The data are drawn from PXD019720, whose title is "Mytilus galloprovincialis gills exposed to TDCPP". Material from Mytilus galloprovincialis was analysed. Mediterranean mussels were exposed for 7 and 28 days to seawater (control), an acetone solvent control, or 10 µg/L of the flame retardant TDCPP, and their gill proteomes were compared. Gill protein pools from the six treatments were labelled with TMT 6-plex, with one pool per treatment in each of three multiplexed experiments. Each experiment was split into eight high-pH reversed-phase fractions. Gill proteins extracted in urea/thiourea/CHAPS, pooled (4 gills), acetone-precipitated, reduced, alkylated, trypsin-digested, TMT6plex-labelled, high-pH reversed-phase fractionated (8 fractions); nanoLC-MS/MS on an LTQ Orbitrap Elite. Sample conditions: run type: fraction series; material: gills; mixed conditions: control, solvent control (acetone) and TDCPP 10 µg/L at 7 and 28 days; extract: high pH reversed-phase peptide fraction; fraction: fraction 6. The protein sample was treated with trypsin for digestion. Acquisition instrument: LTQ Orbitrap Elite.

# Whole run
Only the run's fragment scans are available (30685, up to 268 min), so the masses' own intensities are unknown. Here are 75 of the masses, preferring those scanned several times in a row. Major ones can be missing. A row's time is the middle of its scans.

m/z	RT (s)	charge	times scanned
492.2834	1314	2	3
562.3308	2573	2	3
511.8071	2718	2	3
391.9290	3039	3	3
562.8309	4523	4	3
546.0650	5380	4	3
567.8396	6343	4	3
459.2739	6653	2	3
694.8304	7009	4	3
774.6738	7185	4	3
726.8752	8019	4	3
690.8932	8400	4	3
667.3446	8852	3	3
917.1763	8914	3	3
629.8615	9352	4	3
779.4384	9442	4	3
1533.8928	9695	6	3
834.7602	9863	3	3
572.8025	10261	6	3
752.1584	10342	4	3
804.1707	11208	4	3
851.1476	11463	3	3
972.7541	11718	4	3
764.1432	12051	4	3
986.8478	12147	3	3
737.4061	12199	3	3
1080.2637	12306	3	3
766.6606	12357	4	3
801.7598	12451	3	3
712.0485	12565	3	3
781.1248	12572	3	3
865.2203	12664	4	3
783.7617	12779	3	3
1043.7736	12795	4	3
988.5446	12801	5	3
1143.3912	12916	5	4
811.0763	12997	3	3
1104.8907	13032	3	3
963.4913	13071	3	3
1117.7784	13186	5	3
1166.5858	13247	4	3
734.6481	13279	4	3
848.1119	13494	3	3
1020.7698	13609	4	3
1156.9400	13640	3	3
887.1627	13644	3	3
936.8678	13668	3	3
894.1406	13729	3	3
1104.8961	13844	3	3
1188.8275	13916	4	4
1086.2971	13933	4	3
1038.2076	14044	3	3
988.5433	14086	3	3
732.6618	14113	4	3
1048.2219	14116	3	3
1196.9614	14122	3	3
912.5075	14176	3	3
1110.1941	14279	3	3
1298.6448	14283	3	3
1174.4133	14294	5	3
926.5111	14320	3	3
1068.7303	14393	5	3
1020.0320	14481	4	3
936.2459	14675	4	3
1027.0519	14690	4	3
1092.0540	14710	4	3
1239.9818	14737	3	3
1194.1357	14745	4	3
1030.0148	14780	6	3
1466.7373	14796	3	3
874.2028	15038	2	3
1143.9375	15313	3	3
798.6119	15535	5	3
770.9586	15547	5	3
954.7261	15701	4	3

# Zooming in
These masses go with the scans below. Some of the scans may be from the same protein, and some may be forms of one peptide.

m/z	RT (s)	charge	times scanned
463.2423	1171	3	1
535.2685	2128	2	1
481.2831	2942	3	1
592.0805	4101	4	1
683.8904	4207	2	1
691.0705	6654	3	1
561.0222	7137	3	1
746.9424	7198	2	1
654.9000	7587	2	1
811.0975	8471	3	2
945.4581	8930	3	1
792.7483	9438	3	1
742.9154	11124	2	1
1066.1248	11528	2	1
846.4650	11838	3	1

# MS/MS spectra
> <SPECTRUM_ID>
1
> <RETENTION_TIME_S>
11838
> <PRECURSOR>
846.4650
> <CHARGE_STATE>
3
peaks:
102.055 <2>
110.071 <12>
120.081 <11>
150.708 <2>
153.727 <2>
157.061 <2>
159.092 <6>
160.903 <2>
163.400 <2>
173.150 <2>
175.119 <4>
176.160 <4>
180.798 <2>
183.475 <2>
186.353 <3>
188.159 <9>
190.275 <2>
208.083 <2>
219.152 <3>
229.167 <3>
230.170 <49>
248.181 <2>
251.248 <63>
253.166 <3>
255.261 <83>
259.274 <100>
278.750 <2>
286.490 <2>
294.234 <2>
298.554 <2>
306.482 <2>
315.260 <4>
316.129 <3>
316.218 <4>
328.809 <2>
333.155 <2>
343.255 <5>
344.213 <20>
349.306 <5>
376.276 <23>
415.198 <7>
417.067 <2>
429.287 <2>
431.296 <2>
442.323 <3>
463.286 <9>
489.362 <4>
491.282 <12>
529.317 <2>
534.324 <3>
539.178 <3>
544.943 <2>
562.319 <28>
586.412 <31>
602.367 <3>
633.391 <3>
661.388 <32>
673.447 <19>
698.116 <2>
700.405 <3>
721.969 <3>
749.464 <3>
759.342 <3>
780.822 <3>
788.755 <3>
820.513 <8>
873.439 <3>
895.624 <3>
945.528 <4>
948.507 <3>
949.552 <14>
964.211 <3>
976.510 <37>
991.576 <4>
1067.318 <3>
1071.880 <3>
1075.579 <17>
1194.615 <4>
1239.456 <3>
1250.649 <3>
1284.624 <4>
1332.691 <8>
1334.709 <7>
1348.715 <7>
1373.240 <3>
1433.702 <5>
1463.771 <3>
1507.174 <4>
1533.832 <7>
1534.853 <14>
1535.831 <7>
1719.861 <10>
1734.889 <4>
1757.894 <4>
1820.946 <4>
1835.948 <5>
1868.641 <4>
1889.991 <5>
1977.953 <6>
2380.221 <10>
Best match: (+229.16)-NFAVWEVLREDEFSPLK(+229.16) 99%
Protein: UDP-N-acetylglucosamine diphosphorylase (MGAL_10B049153, A0A8B6DNN5)
Assigned peaks: imm E (102.055), imm F (120.081), imm W (159.092), tag ion (230.170), a1 (316.218), b1 (344.213), y1 (376.276), internal VWE (415.198), a2 (463.286), y2 (489.362), b2 (491.282), a3 (534.324), b3 (562.319), y3 (586.412), a4 (633.391), b4 (661.388), y4 (673.447), y5 (820.513), y6 (949.552), b6 (976.510), b7 (1075.579), y9-NH3 (1332.691)

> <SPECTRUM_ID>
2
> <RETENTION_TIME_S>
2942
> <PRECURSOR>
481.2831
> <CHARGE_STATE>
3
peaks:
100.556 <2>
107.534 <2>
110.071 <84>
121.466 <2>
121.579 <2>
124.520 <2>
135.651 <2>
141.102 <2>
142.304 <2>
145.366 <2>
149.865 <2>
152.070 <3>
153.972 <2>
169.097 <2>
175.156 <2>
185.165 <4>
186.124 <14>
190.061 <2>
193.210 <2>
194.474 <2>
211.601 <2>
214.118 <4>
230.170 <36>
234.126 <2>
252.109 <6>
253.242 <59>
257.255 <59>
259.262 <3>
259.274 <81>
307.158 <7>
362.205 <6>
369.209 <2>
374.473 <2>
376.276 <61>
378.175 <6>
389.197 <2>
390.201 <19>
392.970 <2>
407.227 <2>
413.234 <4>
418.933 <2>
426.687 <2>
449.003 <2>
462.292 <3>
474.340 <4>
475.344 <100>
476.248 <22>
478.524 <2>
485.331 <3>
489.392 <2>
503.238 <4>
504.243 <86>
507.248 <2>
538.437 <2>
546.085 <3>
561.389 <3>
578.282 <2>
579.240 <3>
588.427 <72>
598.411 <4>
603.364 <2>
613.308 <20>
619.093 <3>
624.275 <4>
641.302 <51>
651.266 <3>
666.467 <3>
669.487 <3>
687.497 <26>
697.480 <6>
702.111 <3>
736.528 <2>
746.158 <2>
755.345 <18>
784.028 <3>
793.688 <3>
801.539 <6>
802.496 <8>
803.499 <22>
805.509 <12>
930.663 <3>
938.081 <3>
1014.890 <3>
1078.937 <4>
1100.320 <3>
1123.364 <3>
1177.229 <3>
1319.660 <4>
Best match: (+229.16)-C(+57.02)NHNVIVK(+229.16) 99%
Protein: SCP domain-containing protein (MGAL_10B089594, A0A8B6ETA0)
Assigned peaks: imm H (110.071), internal NV-CO (186.124), internal NV (214.118), tag ion (230.170), internal NH (252.109), a1 (362.205), y1 (376.276), b4²⁺ (378.175), b1 (390.201), y2 (475.344), a2 (476.248), b2 (504.243), y3 (588.427), a3 (613.308), b3-NH3 (624.275), b3 (641.302), y4-H2O (669.487), y4 (687.497), b4 (755.345), y5 (801.539)

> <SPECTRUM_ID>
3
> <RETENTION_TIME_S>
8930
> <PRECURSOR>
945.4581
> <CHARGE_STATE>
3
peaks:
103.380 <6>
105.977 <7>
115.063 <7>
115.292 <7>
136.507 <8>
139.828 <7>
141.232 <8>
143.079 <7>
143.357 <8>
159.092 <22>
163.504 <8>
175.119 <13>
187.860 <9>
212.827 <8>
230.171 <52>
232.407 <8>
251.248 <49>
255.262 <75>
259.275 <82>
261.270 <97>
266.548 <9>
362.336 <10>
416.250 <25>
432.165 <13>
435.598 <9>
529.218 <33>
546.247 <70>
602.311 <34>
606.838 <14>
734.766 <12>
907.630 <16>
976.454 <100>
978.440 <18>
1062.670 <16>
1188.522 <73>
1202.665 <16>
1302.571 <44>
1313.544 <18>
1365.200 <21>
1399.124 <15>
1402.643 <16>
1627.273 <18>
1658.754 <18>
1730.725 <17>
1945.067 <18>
Best match: (+229.16)-WADK(+229.16)NEC(+57.02)AVNPDWMIPNC(+57.02)R 90%
Protein: Metalloendopeptidase (MGAL_10B042933, A0A8B6GRQ7)
Assigned peaks: imm W (159.092), y1 (175.119), tag ion (230.171), b1 (416.250), y3-NH3 (432.165), y4-NH3 (529.218), y4 (546.247), b3 (602.311), y7 (976.454), y9 (1188.522), b6 (1202.665), y10 (1302.571)

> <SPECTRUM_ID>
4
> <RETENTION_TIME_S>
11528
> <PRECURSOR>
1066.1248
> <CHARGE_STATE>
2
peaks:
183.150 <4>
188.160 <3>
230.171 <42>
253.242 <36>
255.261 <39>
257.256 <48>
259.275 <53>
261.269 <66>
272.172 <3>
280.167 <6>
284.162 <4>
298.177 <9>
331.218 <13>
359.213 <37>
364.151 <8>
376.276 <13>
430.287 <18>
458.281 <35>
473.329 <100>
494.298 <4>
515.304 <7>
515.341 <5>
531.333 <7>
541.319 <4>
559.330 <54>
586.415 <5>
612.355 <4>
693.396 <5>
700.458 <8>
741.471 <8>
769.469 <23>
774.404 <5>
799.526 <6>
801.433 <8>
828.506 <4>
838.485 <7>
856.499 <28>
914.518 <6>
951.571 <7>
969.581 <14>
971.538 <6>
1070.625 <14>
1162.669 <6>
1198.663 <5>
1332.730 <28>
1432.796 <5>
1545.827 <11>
Best match: (+229.16)-EVTPISITFDVNIPK(+229.16) 99%
Protein: Neural cell adhesion molecule (MGAL_10B029499, A0A8B6EE91)
Assigned peaks: tag ion (230.171), internal VTP-H2O (280.167), internal VTP (298.177), a1 (331.218), b1 (359.213), internal TFD (364.151), y1 (376.276), a2 (430.287), b2 (458.281), y2 (473.329), a3 (531.333), b3-H2O (541.319), b3 (559.330), y3 (586.415), y4 (700.458), a5 (741.471), b5 (769.469), y5 (799.526), a6 (828.506), b6-H2O (838.485), b6 (856.499), b7-H2O (951.571), b7 (969.581), b8 (1070.625), y8 (1162.669), b10 (1332.730), b12 (1545.827)
Likely interfering peptide: (+229.16)-QSLENIGLNIEWMK(+229.16) (2+), giving y3 (693.396), b5 (801.433), b6 (914.518), b7 (971.538), b9 (1198.663)

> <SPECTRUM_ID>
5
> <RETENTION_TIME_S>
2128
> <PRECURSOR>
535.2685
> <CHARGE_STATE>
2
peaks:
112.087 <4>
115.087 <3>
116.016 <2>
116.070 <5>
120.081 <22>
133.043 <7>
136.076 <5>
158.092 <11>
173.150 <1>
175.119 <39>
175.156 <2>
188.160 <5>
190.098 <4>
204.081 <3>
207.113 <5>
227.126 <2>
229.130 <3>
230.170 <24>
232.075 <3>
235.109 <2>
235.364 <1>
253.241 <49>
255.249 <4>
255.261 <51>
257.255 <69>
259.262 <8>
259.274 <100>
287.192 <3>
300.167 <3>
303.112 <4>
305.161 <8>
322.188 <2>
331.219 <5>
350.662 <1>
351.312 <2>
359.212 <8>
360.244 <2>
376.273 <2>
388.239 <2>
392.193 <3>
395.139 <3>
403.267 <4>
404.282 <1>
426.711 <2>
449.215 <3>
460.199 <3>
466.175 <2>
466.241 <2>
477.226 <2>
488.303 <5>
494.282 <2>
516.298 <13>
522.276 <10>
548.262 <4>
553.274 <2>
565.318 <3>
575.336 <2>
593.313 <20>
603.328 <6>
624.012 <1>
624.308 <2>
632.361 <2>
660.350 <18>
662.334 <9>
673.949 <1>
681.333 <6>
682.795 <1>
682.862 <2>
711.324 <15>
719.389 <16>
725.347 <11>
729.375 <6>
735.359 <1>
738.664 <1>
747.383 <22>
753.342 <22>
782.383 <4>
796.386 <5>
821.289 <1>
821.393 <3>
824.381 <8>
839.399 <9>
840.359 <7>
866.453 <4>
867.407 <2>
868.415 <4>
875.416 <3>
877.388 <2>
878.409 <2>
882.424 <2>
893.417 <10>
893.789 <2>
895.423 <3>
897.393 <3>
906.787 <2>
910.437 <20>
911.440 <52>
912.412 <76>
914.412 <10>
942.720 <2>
Best match: (+229.16)-EYAC(+57.02)AAR 99%
Protein: SCP domain-containing protein (MGAL_10B089594, A0A8B6ETA0)
Assigned peaks: imm R-NH3 (112.087), imm C(cam) (133.043), imm Y (136.076), y1-NH3 (158.092), y1 (175.119), y2-NH3 (229.130), tag ion (230.170), y3-NH3 (300.167), a1 (331.219), b1 (359.212), y4-NH3 (460.199), y4 (477.226), a2 (494.282), b2 (522.276), y5 (548.262), a3 (565.318), b3 (593.313), y6 (711.324), a4 (725.347), b4 (753.342), a5 (796.386), b5 (824.381), b6 (895.423)

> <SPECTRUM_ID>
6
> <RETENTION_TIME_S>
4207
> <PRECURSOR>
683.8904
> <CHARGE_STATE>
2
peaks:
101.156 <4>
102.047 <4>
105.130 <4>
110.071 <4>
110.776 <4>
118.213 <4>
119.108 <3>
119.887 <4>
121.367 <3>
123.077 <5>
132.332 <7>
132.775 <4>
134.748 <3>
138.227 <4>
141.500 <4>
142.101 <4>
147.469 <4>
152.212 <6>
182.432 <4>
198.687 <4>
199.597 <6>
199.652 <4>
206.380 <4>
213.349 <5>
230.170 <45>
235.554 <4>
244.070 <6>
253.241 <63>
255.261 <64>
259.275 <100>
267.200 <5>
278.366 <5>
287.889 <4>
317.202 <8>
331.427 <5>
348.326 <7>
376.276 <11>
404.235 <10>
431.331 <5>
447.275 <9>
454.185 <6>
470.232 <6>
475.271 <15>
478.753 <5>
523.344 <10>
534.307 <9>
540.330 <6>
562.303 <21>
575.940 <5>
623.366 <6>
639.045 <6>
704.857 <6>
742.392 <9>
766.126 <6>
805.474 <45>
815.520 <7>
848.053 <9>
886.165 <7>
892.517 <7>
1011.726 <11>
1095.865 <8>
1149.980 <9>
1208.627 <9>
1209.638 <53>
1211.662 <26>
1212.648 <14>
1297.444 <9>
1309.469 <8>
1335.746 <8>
Best match: (+229.16)-SSASPGQFK(+229.16) 98%
Protein: Pantetheine hydrolase (MGAL_10B085025, A0A8B6F881)
Assigned peaks: tag ion (230.170), b1 (317.202), y1 (376.276), b2 (404.235), a3 (447.275), b3 (475.271), y2 (523.344), a4 (534.307), b4 (562.303), y5 (805.474), y6 (892.517)

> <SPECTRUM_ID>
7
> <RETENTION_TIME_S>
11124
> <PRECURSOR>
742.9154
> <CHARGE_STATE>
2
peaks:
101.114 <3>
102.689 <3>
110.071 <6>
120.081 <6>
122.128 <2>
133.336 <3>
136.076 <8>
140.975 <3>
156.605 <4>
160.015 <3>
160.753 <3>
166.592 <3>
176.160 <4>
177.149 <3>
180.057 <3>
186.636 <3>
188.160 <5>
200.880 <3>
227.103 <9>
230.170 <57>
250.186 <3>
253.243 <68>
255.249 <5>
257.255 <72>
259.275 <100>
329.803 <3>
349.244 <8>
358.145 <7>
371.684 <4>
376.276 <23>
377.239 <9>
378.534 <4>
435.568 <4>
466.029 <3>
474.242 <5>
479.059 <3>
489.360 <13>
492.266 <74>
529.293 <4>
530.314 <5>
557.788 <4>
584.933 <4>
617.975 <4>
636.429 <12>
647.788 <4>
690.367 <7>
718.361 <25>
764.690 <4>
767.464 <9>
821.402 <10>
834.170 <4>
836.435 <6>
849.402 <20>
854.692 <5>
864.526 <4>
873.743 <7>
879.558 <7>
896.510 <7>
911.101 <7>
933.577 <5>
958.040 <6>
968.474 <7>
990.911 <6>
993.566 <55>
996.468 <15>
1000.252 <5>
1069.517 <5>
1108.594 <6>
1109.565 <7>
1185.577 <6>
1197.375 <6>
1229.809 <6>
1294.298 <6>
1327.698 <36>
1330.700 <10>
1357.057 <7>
Best match: (+229.16)-FDPEMFLK(+229.16) 99%
Protein: Luciferin 4-monooxygenase (MGAL_10B089399, A0A8B6FHM2)
Assigned peaks: imm F (120.081), tag ion (230.170), a1 (349.244), internal PEM (358.145), y1 (376.276), b1 (377.239), y2 (489.360), b2 (492.266), y3 (636.429), a4 (690.367), b4 (718.361), y4 (767.464), a5 (821.402), b5 (849.402), y5 (896.510), a6 (968.474), y6 (993.566), b6 (996.468), y7 (1108.594), b7 (1109.565)

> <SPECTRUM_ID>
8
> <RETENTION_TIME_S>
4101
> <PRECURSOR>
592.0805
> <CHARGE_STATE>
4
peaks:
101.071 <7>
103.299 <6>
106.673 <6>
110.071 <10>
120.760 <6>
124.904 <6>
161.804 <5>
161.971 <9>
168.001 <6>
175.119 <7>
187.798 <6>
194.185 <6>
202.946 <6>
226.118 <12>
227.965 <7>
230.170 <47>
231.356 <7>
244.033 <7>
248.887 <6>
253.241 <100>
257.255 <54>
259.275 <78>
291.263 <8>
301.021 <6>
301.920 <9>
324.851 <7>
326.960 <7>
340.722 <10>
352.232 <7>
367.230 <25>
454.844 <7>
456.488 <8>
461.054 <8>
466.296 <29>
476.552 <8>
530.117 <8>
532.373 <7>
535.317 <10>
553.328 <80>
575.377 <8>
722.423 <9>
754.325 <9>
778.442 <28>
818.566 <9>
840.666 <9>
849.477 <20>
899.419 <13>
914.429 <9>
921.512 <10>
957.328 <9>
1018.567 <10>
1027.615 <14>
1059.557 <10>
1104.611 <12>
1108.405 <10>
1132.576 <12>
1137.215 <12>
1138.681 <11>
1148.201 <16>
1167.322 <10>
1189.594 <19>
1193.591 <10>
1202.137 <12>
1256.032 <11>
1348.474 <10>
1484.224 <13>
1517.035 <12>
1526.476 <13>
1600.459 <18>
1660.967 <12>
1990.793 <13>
Best match: (+229.16)-HVSPAGAAVGGQGLSEADRK(+229.16) 90%
Protein: Bifunctional purine biosynthesis protein ATIC (MGAL_10B056765, A0A8B6CPA4)
Assigned peaks: imm Q (101.071), imm H (110.071), internal PAG (226.118), tag ion (230.170), b1 (367.230), b2 (466.296), y2 (532.373), b3-H2O (535.317), b3 (553.328), b6 (778.442), b7 (849.477), y8 (1104.611)

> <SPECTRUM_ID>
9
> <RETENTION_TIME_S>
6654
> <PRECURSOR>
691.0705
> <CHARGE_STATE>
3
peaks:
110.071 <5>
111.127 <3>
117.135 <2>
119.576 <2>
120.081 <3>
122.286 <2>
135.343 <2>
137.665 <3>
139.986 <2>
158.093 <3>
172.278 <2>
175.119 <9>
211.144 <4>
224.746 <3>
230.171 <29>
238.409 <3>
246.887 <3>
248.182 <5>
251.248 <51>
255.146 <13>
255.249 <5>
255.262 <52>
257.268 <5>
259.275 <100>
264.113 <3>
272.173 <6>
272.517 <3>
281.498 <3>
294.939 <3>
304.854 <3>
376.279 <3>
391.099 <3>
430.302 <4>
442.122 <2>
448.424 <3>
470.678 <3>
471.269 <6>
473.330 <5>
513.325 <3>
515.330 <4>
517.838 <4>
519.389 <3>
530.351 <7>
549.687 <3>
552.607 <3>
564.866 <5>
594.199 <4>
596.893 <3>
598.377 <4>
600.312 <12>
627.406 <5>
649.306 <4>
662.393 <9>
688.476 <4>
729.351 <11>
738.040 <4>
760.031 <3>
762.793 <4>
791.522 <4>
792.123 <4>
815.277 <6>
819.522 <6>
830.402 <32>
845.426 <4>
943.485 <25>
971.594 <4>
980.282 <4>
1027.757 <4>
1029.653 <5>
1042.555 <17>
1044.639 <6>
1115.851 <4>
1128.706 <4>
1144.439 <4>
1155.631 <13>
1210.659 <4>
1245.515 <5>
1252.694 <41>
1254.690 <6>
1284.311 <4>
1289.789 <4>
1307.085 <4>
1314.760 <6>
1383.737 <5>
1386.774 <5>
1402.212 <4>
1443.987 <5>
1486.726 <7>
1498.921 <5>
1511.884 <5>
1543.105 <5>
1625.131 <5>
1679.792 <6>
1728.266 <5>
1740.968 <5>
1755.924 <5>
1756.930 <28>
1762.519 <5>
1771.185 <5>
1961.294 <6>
Best match: (+229.16)-TK(+229.16)MPLVITEEQAPR 99%
Protein: Neural cell adhesion molecule (MGAL_10B029499, A0A8B6EE91)
Assigned peaks: y1-NH3 (158.093), y1 (175.119), tag ion (230.171), y2-NH3 (255.146), y2 (272.173), y4 (471.269), b5²⁺ (515.330), b6²⁺ (564.866), y5 (600.312), b2 (688.476), y6 (729.351), a3 (791.522), b3 (819.522), y7 (830.402), y8 (943.485), b5 (1029.653), y9 (1042.555), y10 (1155.631), y11 (1252.694), y12 (1383.737)

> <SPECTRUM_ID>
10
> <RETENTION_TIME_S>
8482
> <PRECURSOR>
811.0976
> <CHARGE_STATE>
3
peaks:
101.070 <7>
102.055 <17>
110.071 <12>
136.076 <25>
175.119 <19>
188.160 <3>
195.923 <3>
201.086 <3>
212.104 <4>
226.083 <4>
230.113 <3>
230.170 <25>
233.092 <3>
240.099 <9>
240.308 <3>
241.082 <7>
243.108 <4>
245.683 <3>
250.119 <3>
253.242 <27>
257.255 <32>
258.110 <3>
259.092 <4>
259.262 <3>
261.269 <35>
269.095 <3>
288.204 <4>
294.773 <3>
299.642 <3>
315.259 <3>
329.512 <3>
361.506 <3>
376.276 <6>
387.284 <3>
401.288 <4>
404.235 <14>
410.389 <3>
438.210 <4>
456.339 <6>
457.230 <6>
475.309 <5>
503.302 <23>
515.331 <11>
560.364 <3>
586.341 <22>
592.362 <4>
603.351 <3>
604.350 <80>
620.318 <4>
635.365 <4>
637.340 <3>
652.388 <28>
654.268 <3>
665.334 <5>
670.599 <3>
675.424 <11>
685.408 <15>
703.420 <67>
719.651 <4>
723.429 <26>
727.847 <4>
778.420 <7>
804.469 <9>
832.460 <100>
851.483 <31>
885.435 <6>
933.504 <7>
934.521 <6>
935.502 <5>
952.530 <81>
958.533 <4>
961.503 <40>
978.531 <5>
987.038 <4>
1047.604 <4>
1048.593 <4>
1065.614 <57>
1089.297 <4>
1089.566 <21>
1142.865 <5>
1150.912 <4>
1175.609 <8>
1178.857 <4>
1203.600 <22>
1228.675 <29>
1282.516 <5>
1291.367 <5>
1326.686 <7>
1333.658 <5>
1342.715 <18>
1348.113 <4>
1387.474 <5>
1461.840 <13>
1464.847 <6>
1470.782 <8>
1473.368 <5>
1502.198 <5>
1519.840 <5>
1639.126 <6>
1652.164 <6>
Best match: (+229.16)-SSVTVEEQNYLTQAHNLLR 99%
Protein: a variant or close relative of SCP domain-containing protein (MGAL_10B089594, A0A8B6ETA0)
Assigned peaks: imm Q (101.070), imm E (102.055), imm H (110.071), imm Y (136.076), y1 (175.119), internal TQ-H2O (212.104), internal TQ (230.113), tag ion (230.170), internal EQ-H2O (240.099), internal EE-H2O (241.082), internal QN (243.108), internal EQ (258.110), internal EE (259.092), y2 (288.204), y3 (401.288), b2 (404.235), internal TQAH (438.210), a3 (475.309), b3 (503.302), y4 (515.331), b4-H2O (586.341), b4 (604.350), y5-NH3 (635.365), y5 (652.388), a5 (675.424), b5-H2O (685.408), b5 (703.420), y6 (723.429), a6 (804.469), b6 (832.460), y7 (851.483), a7 (933.504), y8-H2O (934.521), y8-NH3 (935.502), y8 (952.530), b7 (961.503), y9-H2O (1047.604), y9-NH3 (1048.593), y9 (1065.614), b8 (1089.566), a9 (1175.609), b9 (1203.600), y10 (1228.675), y11 (1342.715), y12 (1470.782)

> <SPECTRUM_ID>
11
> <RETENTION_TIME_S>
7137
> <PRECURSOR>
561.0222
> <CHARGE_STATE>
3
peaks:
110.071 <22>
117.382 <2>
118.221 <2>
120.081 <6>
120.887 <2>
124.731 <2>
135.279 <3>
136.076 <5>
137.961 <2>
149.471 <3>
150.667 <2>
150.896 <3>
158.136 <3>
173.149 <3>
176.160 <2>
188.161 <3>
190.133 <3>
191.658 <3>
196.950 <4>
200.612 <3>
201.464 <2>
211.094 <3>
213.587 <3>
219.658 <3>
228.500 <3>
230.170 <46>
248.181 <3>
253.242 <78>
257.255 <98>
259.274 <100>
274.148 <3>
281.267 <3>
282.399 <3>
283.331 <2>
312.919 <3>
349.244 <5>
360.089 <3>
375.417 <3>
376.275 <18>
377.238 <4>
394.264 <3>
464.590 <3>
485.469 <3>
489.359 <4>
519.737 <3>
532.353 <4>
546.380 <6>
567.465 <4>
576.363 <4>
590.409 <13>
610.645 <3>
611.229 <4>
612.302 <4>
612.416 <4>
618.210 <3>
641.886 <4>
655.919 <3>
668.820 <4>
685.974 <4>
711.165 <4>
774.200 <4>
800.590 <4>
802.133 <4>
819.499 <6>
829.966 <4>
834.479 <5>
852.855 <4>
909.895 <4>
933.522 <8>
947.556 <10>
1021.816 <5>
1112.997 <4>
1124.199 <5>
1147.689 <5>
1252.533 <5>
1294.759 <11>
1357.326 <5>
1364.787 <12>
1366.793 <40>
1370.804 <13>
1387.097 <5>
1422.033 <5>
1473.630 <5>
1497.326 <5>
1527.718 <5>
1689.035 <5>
Best match: (+229.16)-FK(+229.16)LEDTLK(+229.16) 90%
Protein: Alcohol dehydrogenase-like C-terminal domain-containing protein (MGAL_10B052155, A0A8B6H5L0)
Assigned peaks: imm F (120.081), tag ion (230.170), a1 (349.244), y1 (376.275), b1 (377.238), y2 (489.359), y3 (590.409), y5 (834.479), y6 (947.556)

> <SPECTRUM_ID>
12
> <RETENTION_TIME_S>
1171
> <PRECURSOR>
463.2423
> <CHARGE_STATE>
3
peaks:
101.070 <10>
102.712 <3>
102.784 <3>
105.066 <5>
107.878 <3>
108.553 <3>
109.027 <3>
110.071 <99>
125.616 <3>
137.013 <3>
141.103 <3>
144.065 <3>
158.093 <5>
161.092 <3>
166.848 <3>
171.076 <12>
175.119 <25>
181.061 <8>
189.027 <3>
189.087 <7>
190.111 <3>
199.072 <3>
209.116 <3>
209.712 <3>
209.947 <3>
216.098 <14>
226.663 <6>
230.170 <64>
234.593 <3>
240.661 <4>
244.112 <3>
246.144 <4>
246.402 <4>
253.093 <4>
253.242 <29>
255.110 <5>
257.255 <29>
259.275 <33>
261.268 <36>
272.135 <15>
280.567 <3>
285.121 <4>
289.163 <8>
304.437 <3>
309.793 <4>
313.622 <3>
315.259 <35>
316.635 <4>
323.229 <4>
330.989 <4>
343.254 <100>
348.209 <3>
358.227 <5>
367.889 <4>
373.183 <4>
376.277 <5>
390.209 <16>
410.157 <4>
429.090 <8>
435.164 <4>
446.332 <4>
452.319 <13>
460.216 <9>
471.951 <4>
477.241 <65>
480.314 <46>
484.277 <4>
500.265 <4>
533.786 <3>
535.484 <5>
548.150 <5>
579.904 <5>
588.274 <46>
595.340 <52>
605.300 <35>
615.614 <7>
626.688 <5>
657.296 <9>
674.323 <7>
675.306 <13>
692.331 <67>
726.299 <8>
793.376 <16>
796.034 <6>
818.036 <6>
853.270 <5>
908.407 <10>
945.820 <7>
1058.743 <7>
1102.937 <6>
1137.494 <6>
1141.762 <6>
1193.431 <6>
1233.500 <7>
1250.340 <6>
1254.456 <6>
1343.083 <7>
Best match: (+229.16)-IHDTSQSTNR 99%
Protein: t-SNARE coiled-coil homology domain-containing protein (MGAL_10B058852, A0A8B6D756)
Assigned peaks: imm Q (101.070), imm H (110.071), y1-NH3 (158.093), internal TS-CO (161.092), internal TS-H2O (171.076), y1 (175.119), internal TS (189.087), internal SQ (216.098), tag ion (230.170), b2²⁺ (240.661), internal HD (253.093), y2-NH3 (272.135), y2 (289.163), a1 (315.259), b1 (343.254), y3-NH3 (373.183), y3 (390.209), a2 (452.319), y4-NH3 (460.216), y4 (477.241), b2 (480.314), y5-NH3 (588.274), b3 (595.340), y5 (605.300), y6-H2O (674.323), y6-NH3 (675.306), y6 (692.331), y7 (793.376), y8 (908.407)

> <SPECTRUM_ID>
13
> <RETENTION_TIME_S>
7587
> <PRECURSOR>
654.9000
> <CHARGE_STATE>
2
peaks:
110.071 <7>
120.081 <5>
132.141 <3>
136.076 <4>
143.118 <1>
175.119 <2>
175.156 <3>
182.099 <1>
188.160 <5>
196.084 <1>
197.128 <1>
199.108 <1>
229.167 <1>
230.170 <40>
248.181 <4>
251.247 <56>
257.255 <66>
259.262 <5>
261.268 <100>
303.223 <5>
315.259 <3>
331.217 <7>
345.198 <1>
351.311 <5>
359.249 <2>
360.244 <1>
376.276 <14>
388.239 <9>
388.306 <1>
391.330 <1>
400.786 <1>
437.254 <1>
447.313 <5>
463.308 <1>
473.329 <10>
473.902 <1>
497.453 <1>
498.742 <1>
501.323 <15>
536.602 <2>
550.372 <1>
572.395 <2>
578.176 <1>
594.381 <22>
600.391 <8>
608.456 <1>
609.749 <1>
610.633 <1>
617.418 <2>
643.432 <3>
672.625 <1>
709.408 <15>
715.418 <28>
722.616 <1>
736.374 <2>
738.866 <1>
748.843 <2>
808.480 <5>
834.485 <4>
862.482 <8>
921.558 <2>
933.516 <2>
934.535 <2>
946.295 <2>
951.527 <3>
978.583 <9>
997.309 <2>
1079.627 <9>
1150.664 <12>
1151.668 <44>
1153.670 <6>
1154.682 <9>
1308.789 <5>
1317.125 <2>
Best match: (+229.16)-TGLVDFAK(+229.16) 99%
Protein: Bifunctional purine biosynthesis protein ATIC (MGAL_10B056765, A0A8B6CPA4)
Assigned peaks: imm F (120.081), tag ion (230.170), a1 (303.223), b1 (331.217), y1-NH3 (359.249), a2 (360.244), y1 (376.276), b2 (388.239), y2 (447.313), a3 (473.329), b3 (501.323), a4 (572.395), y3 (594.381), b4 (600.391), y4 (709.408), b5 (715.418), y5 (808.480), b6 (862.482), y6 (921.558), b7 (933.516), y7 (978.583), precursor (1308.789)

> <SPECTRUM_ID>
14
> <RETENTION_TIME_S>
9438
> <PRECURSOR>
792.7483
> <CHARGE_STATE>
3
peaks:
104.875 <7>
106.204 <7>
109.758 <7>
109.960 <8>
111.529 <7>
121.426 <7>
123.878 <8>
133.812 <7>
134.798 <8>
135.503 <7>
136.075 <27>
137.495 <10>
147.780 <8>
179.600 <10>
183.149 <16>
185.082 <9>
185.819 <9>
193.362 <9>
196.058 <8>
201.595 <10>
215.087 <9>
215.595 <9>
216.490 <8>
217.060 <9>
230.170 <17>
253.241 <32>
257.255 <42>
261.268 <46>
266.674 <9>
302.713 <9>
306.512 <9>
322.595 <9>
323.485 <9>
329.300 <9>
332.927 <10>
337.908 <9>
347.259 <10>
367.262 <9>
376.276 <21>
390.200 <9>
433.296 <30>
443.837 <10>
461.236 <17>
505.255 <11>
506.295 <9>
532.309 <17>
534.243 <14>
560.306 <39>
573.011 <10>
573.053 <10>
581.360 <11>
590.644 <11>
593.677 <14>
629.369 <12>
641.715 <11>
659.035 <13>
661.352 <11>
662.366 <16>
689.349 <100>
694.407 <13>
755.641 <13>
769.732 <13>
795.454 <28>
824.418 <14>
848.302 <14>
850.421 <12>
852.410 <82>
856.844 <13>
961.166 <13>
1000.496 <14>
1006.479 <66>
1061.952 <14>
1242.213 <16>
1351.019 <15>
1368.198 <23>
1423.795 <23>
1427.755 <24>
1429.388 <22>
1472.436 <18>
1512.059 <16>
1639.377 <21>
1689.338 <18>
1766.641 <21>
Best match: (+229.16)-C(+57.02)AVEYPGPITTYTNFGK(+229.16) 99%
Protein: SCP domain-containing protein (MGAL_10B089594, A0A8B6ETA0)
Assigned peaks: imm Y (136.075), tag ion (230.170), y1 (376.276), b1 (390.200), y2 (433.296), b2 (461.236), a3 (532.309), b3 (560.306), a4 (661.352), b4 (689.349), y4 (694.407), y5 (795.454), a5 (824.418), b5 (852.410), b7 (1006.479), y11 (1427.755)

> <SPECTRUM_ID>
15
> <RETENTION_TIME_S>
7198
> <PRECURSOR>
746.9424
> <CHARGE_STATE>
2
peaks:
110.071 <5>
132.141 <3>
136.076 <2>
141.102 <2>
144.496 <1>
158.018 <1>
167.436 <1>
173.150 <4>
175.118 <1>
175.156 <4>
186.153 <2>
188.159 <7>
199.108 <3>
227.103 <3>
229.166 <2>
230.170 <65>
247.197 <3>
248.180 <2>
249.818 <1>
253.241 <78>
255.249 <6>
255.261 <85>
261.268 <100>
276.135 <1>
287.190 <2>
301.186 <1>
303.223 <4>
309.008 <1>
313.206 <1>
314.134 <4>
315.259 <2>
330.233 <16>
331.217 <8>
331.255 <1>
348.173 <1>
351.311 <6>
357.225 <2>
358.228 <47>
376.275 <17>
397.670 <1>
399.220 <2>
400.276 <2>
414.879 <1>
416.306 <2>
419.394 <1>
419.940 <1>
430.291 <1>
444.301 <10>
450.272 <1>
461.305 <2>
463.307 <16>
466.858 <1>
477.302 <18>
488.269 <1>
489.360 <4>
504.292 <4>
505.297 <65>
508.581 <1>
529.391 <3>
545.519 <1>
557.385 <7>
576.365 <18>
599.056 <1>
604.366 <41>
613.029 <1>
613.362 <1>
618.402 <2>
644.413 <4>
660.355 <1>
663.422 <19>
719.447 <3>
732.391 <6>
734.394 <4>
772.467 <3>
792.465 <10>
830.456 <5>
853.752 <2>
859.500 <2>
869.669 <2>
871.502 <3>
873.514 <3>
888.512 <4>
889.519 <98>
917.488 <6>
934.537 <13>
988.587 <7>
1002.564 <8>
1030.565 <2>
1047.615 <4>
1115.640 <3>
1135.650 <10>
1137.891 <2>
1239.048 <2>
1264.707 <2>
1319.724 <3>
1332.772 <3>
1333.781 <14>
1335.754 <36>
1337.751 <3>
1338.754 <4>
Best match: (+229.16)-QFVPESLSK(+229.16) 99%
Protein: C2HC/C3H-type domain-containing protein (MGAL_10B009777, A0A8B6FIL2)
Assigned peaks: tag ion (230.170), internal PES (314.134), a1 (330.233), b1 (358.228), y1 (376.275), y2 (463.307), a2 (477.302), b2-NH3 (488.269), b2 (505.297), a3 (576.365), b3 (604.366), y4 (663.422), y5 (792.465), b5 (830.456), y6-H2O (871.502), y6 (889.519), b6 (917.488), y7 (988.587), y8 (1135.650)
Likely interfering peptide: (+229.16)-TLLSQTELK(+229.16) (2+), giving b2 (444.301), y2 (489.360), b3 (557.385), y3 (618.402), b4 (644.413), y4 (719.447), y6 (934.537), b7 (1002.564)

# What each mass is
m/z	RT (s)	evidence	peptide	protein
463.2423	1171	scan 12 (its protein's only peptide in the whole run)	(+229.16)-IHDTSQSTNR	t-SNARE coiled-coil homology domain-containing protein (A0A8B6D756) (rests on one peptide)
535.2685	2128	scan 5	(+229.16)-EYAC(+57.02)AAR	SCP domain-containing protein (A0A8B6ETA0)
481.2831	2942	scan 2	(+229.16)-C(+57.02)NHNVIVK(+229.16)	SCP domain-containing protein (A0A8B6ETA0)
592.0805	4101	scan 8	(+229.16)-HVSPAGAAVGGQGLSEADRK(+229.16)	Bifunctional purine biosynthesis protein ATIC (A0A8B6CPA4)
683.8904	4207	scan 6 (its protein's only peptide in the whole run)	(+229.16)-SSASPGQFK(+229.16)	Pantetheine hydrolase (A0A8B6F881) (rests on one peptide)
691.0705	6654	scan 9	(+229.16)-TK(+229.16)MPLVITEEQAPR	Neural cell adhesion molecule (A0A8B6EE91)
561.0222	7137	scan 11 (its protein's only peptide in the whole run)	(+229.16)-FK(+229.16)LEDTLK(+229.16)	Alcohol dehydrogenase-like C-terminal domain-containing protein (A0A8B6H5L0) (rests on one peptide)
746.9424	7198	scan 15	(+229.16)-QFVPESLSK(+229.16)	C2HC/C3H-type domain-containing protein (A0A8B6FIL2)
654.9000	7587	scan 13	(+229.16)-TGLVDFAK(+229.16)	Bifunctional purine biosynthesis protein ATIC (A0A8B6CPA4)
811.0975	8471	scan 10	(+229.16)-SSVTVEEQNYLTQAHNLLR	a variant or close relative of SCP domain-containing protein (A0A8B6ETA0)
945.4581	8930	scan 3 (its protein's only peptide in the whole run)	(+229.16)-WADK(+229.16)NEC(+57.02)AVNPDWMIPNC(+57.02)R	Metalloendopeptidase (A0A8B6GRQ7) (rests on one peptide)
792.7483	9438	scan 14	(+229.16)-C(+57.02)AVEYPGPITTYTNFGK(+229.16)	SCP domain-containing protein (A0A8B6ETA0)
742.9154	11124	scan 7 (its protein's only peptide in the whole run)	(+229.16)-FDPEMFLK(+229.16)	Luciferin 4-monooxygenase (A0A8B6FHM2) (rests on one peptide)
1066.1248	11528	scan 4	(+229.16)-EVTPISITFDVNIPK(+229.16)	Neural cell adhesion molecule (A0A8B6EE91)
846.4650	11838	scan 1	(+229.16)-NFAVWEVLREDEFSPLK(+229.16)	UDP-N-acetylglucosamine diphosphorylase (A0A8B6DNN5)

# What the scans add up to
- Scans 2, 5, 10 and 14: 4 peptides of SCP domain-containing protein (MGAL_10B089594, A0A8B6ETA0) or of its close relatives.
- Scans 4 and 9: 2 peptides of Neural cell adhesion molecule (MGAL_10B029499, A0A8B6EE91). These scans cover residues 118-131 and 522-536 of its 1140 residues.
- Scans 8 and 13: 2 peptides of Bifunctional purine biosynthesis protein ATIC (MGAL_10B056765, A0A8B6CPA4). These scans cover residues 16-23 and 268-287 of its 367 residues.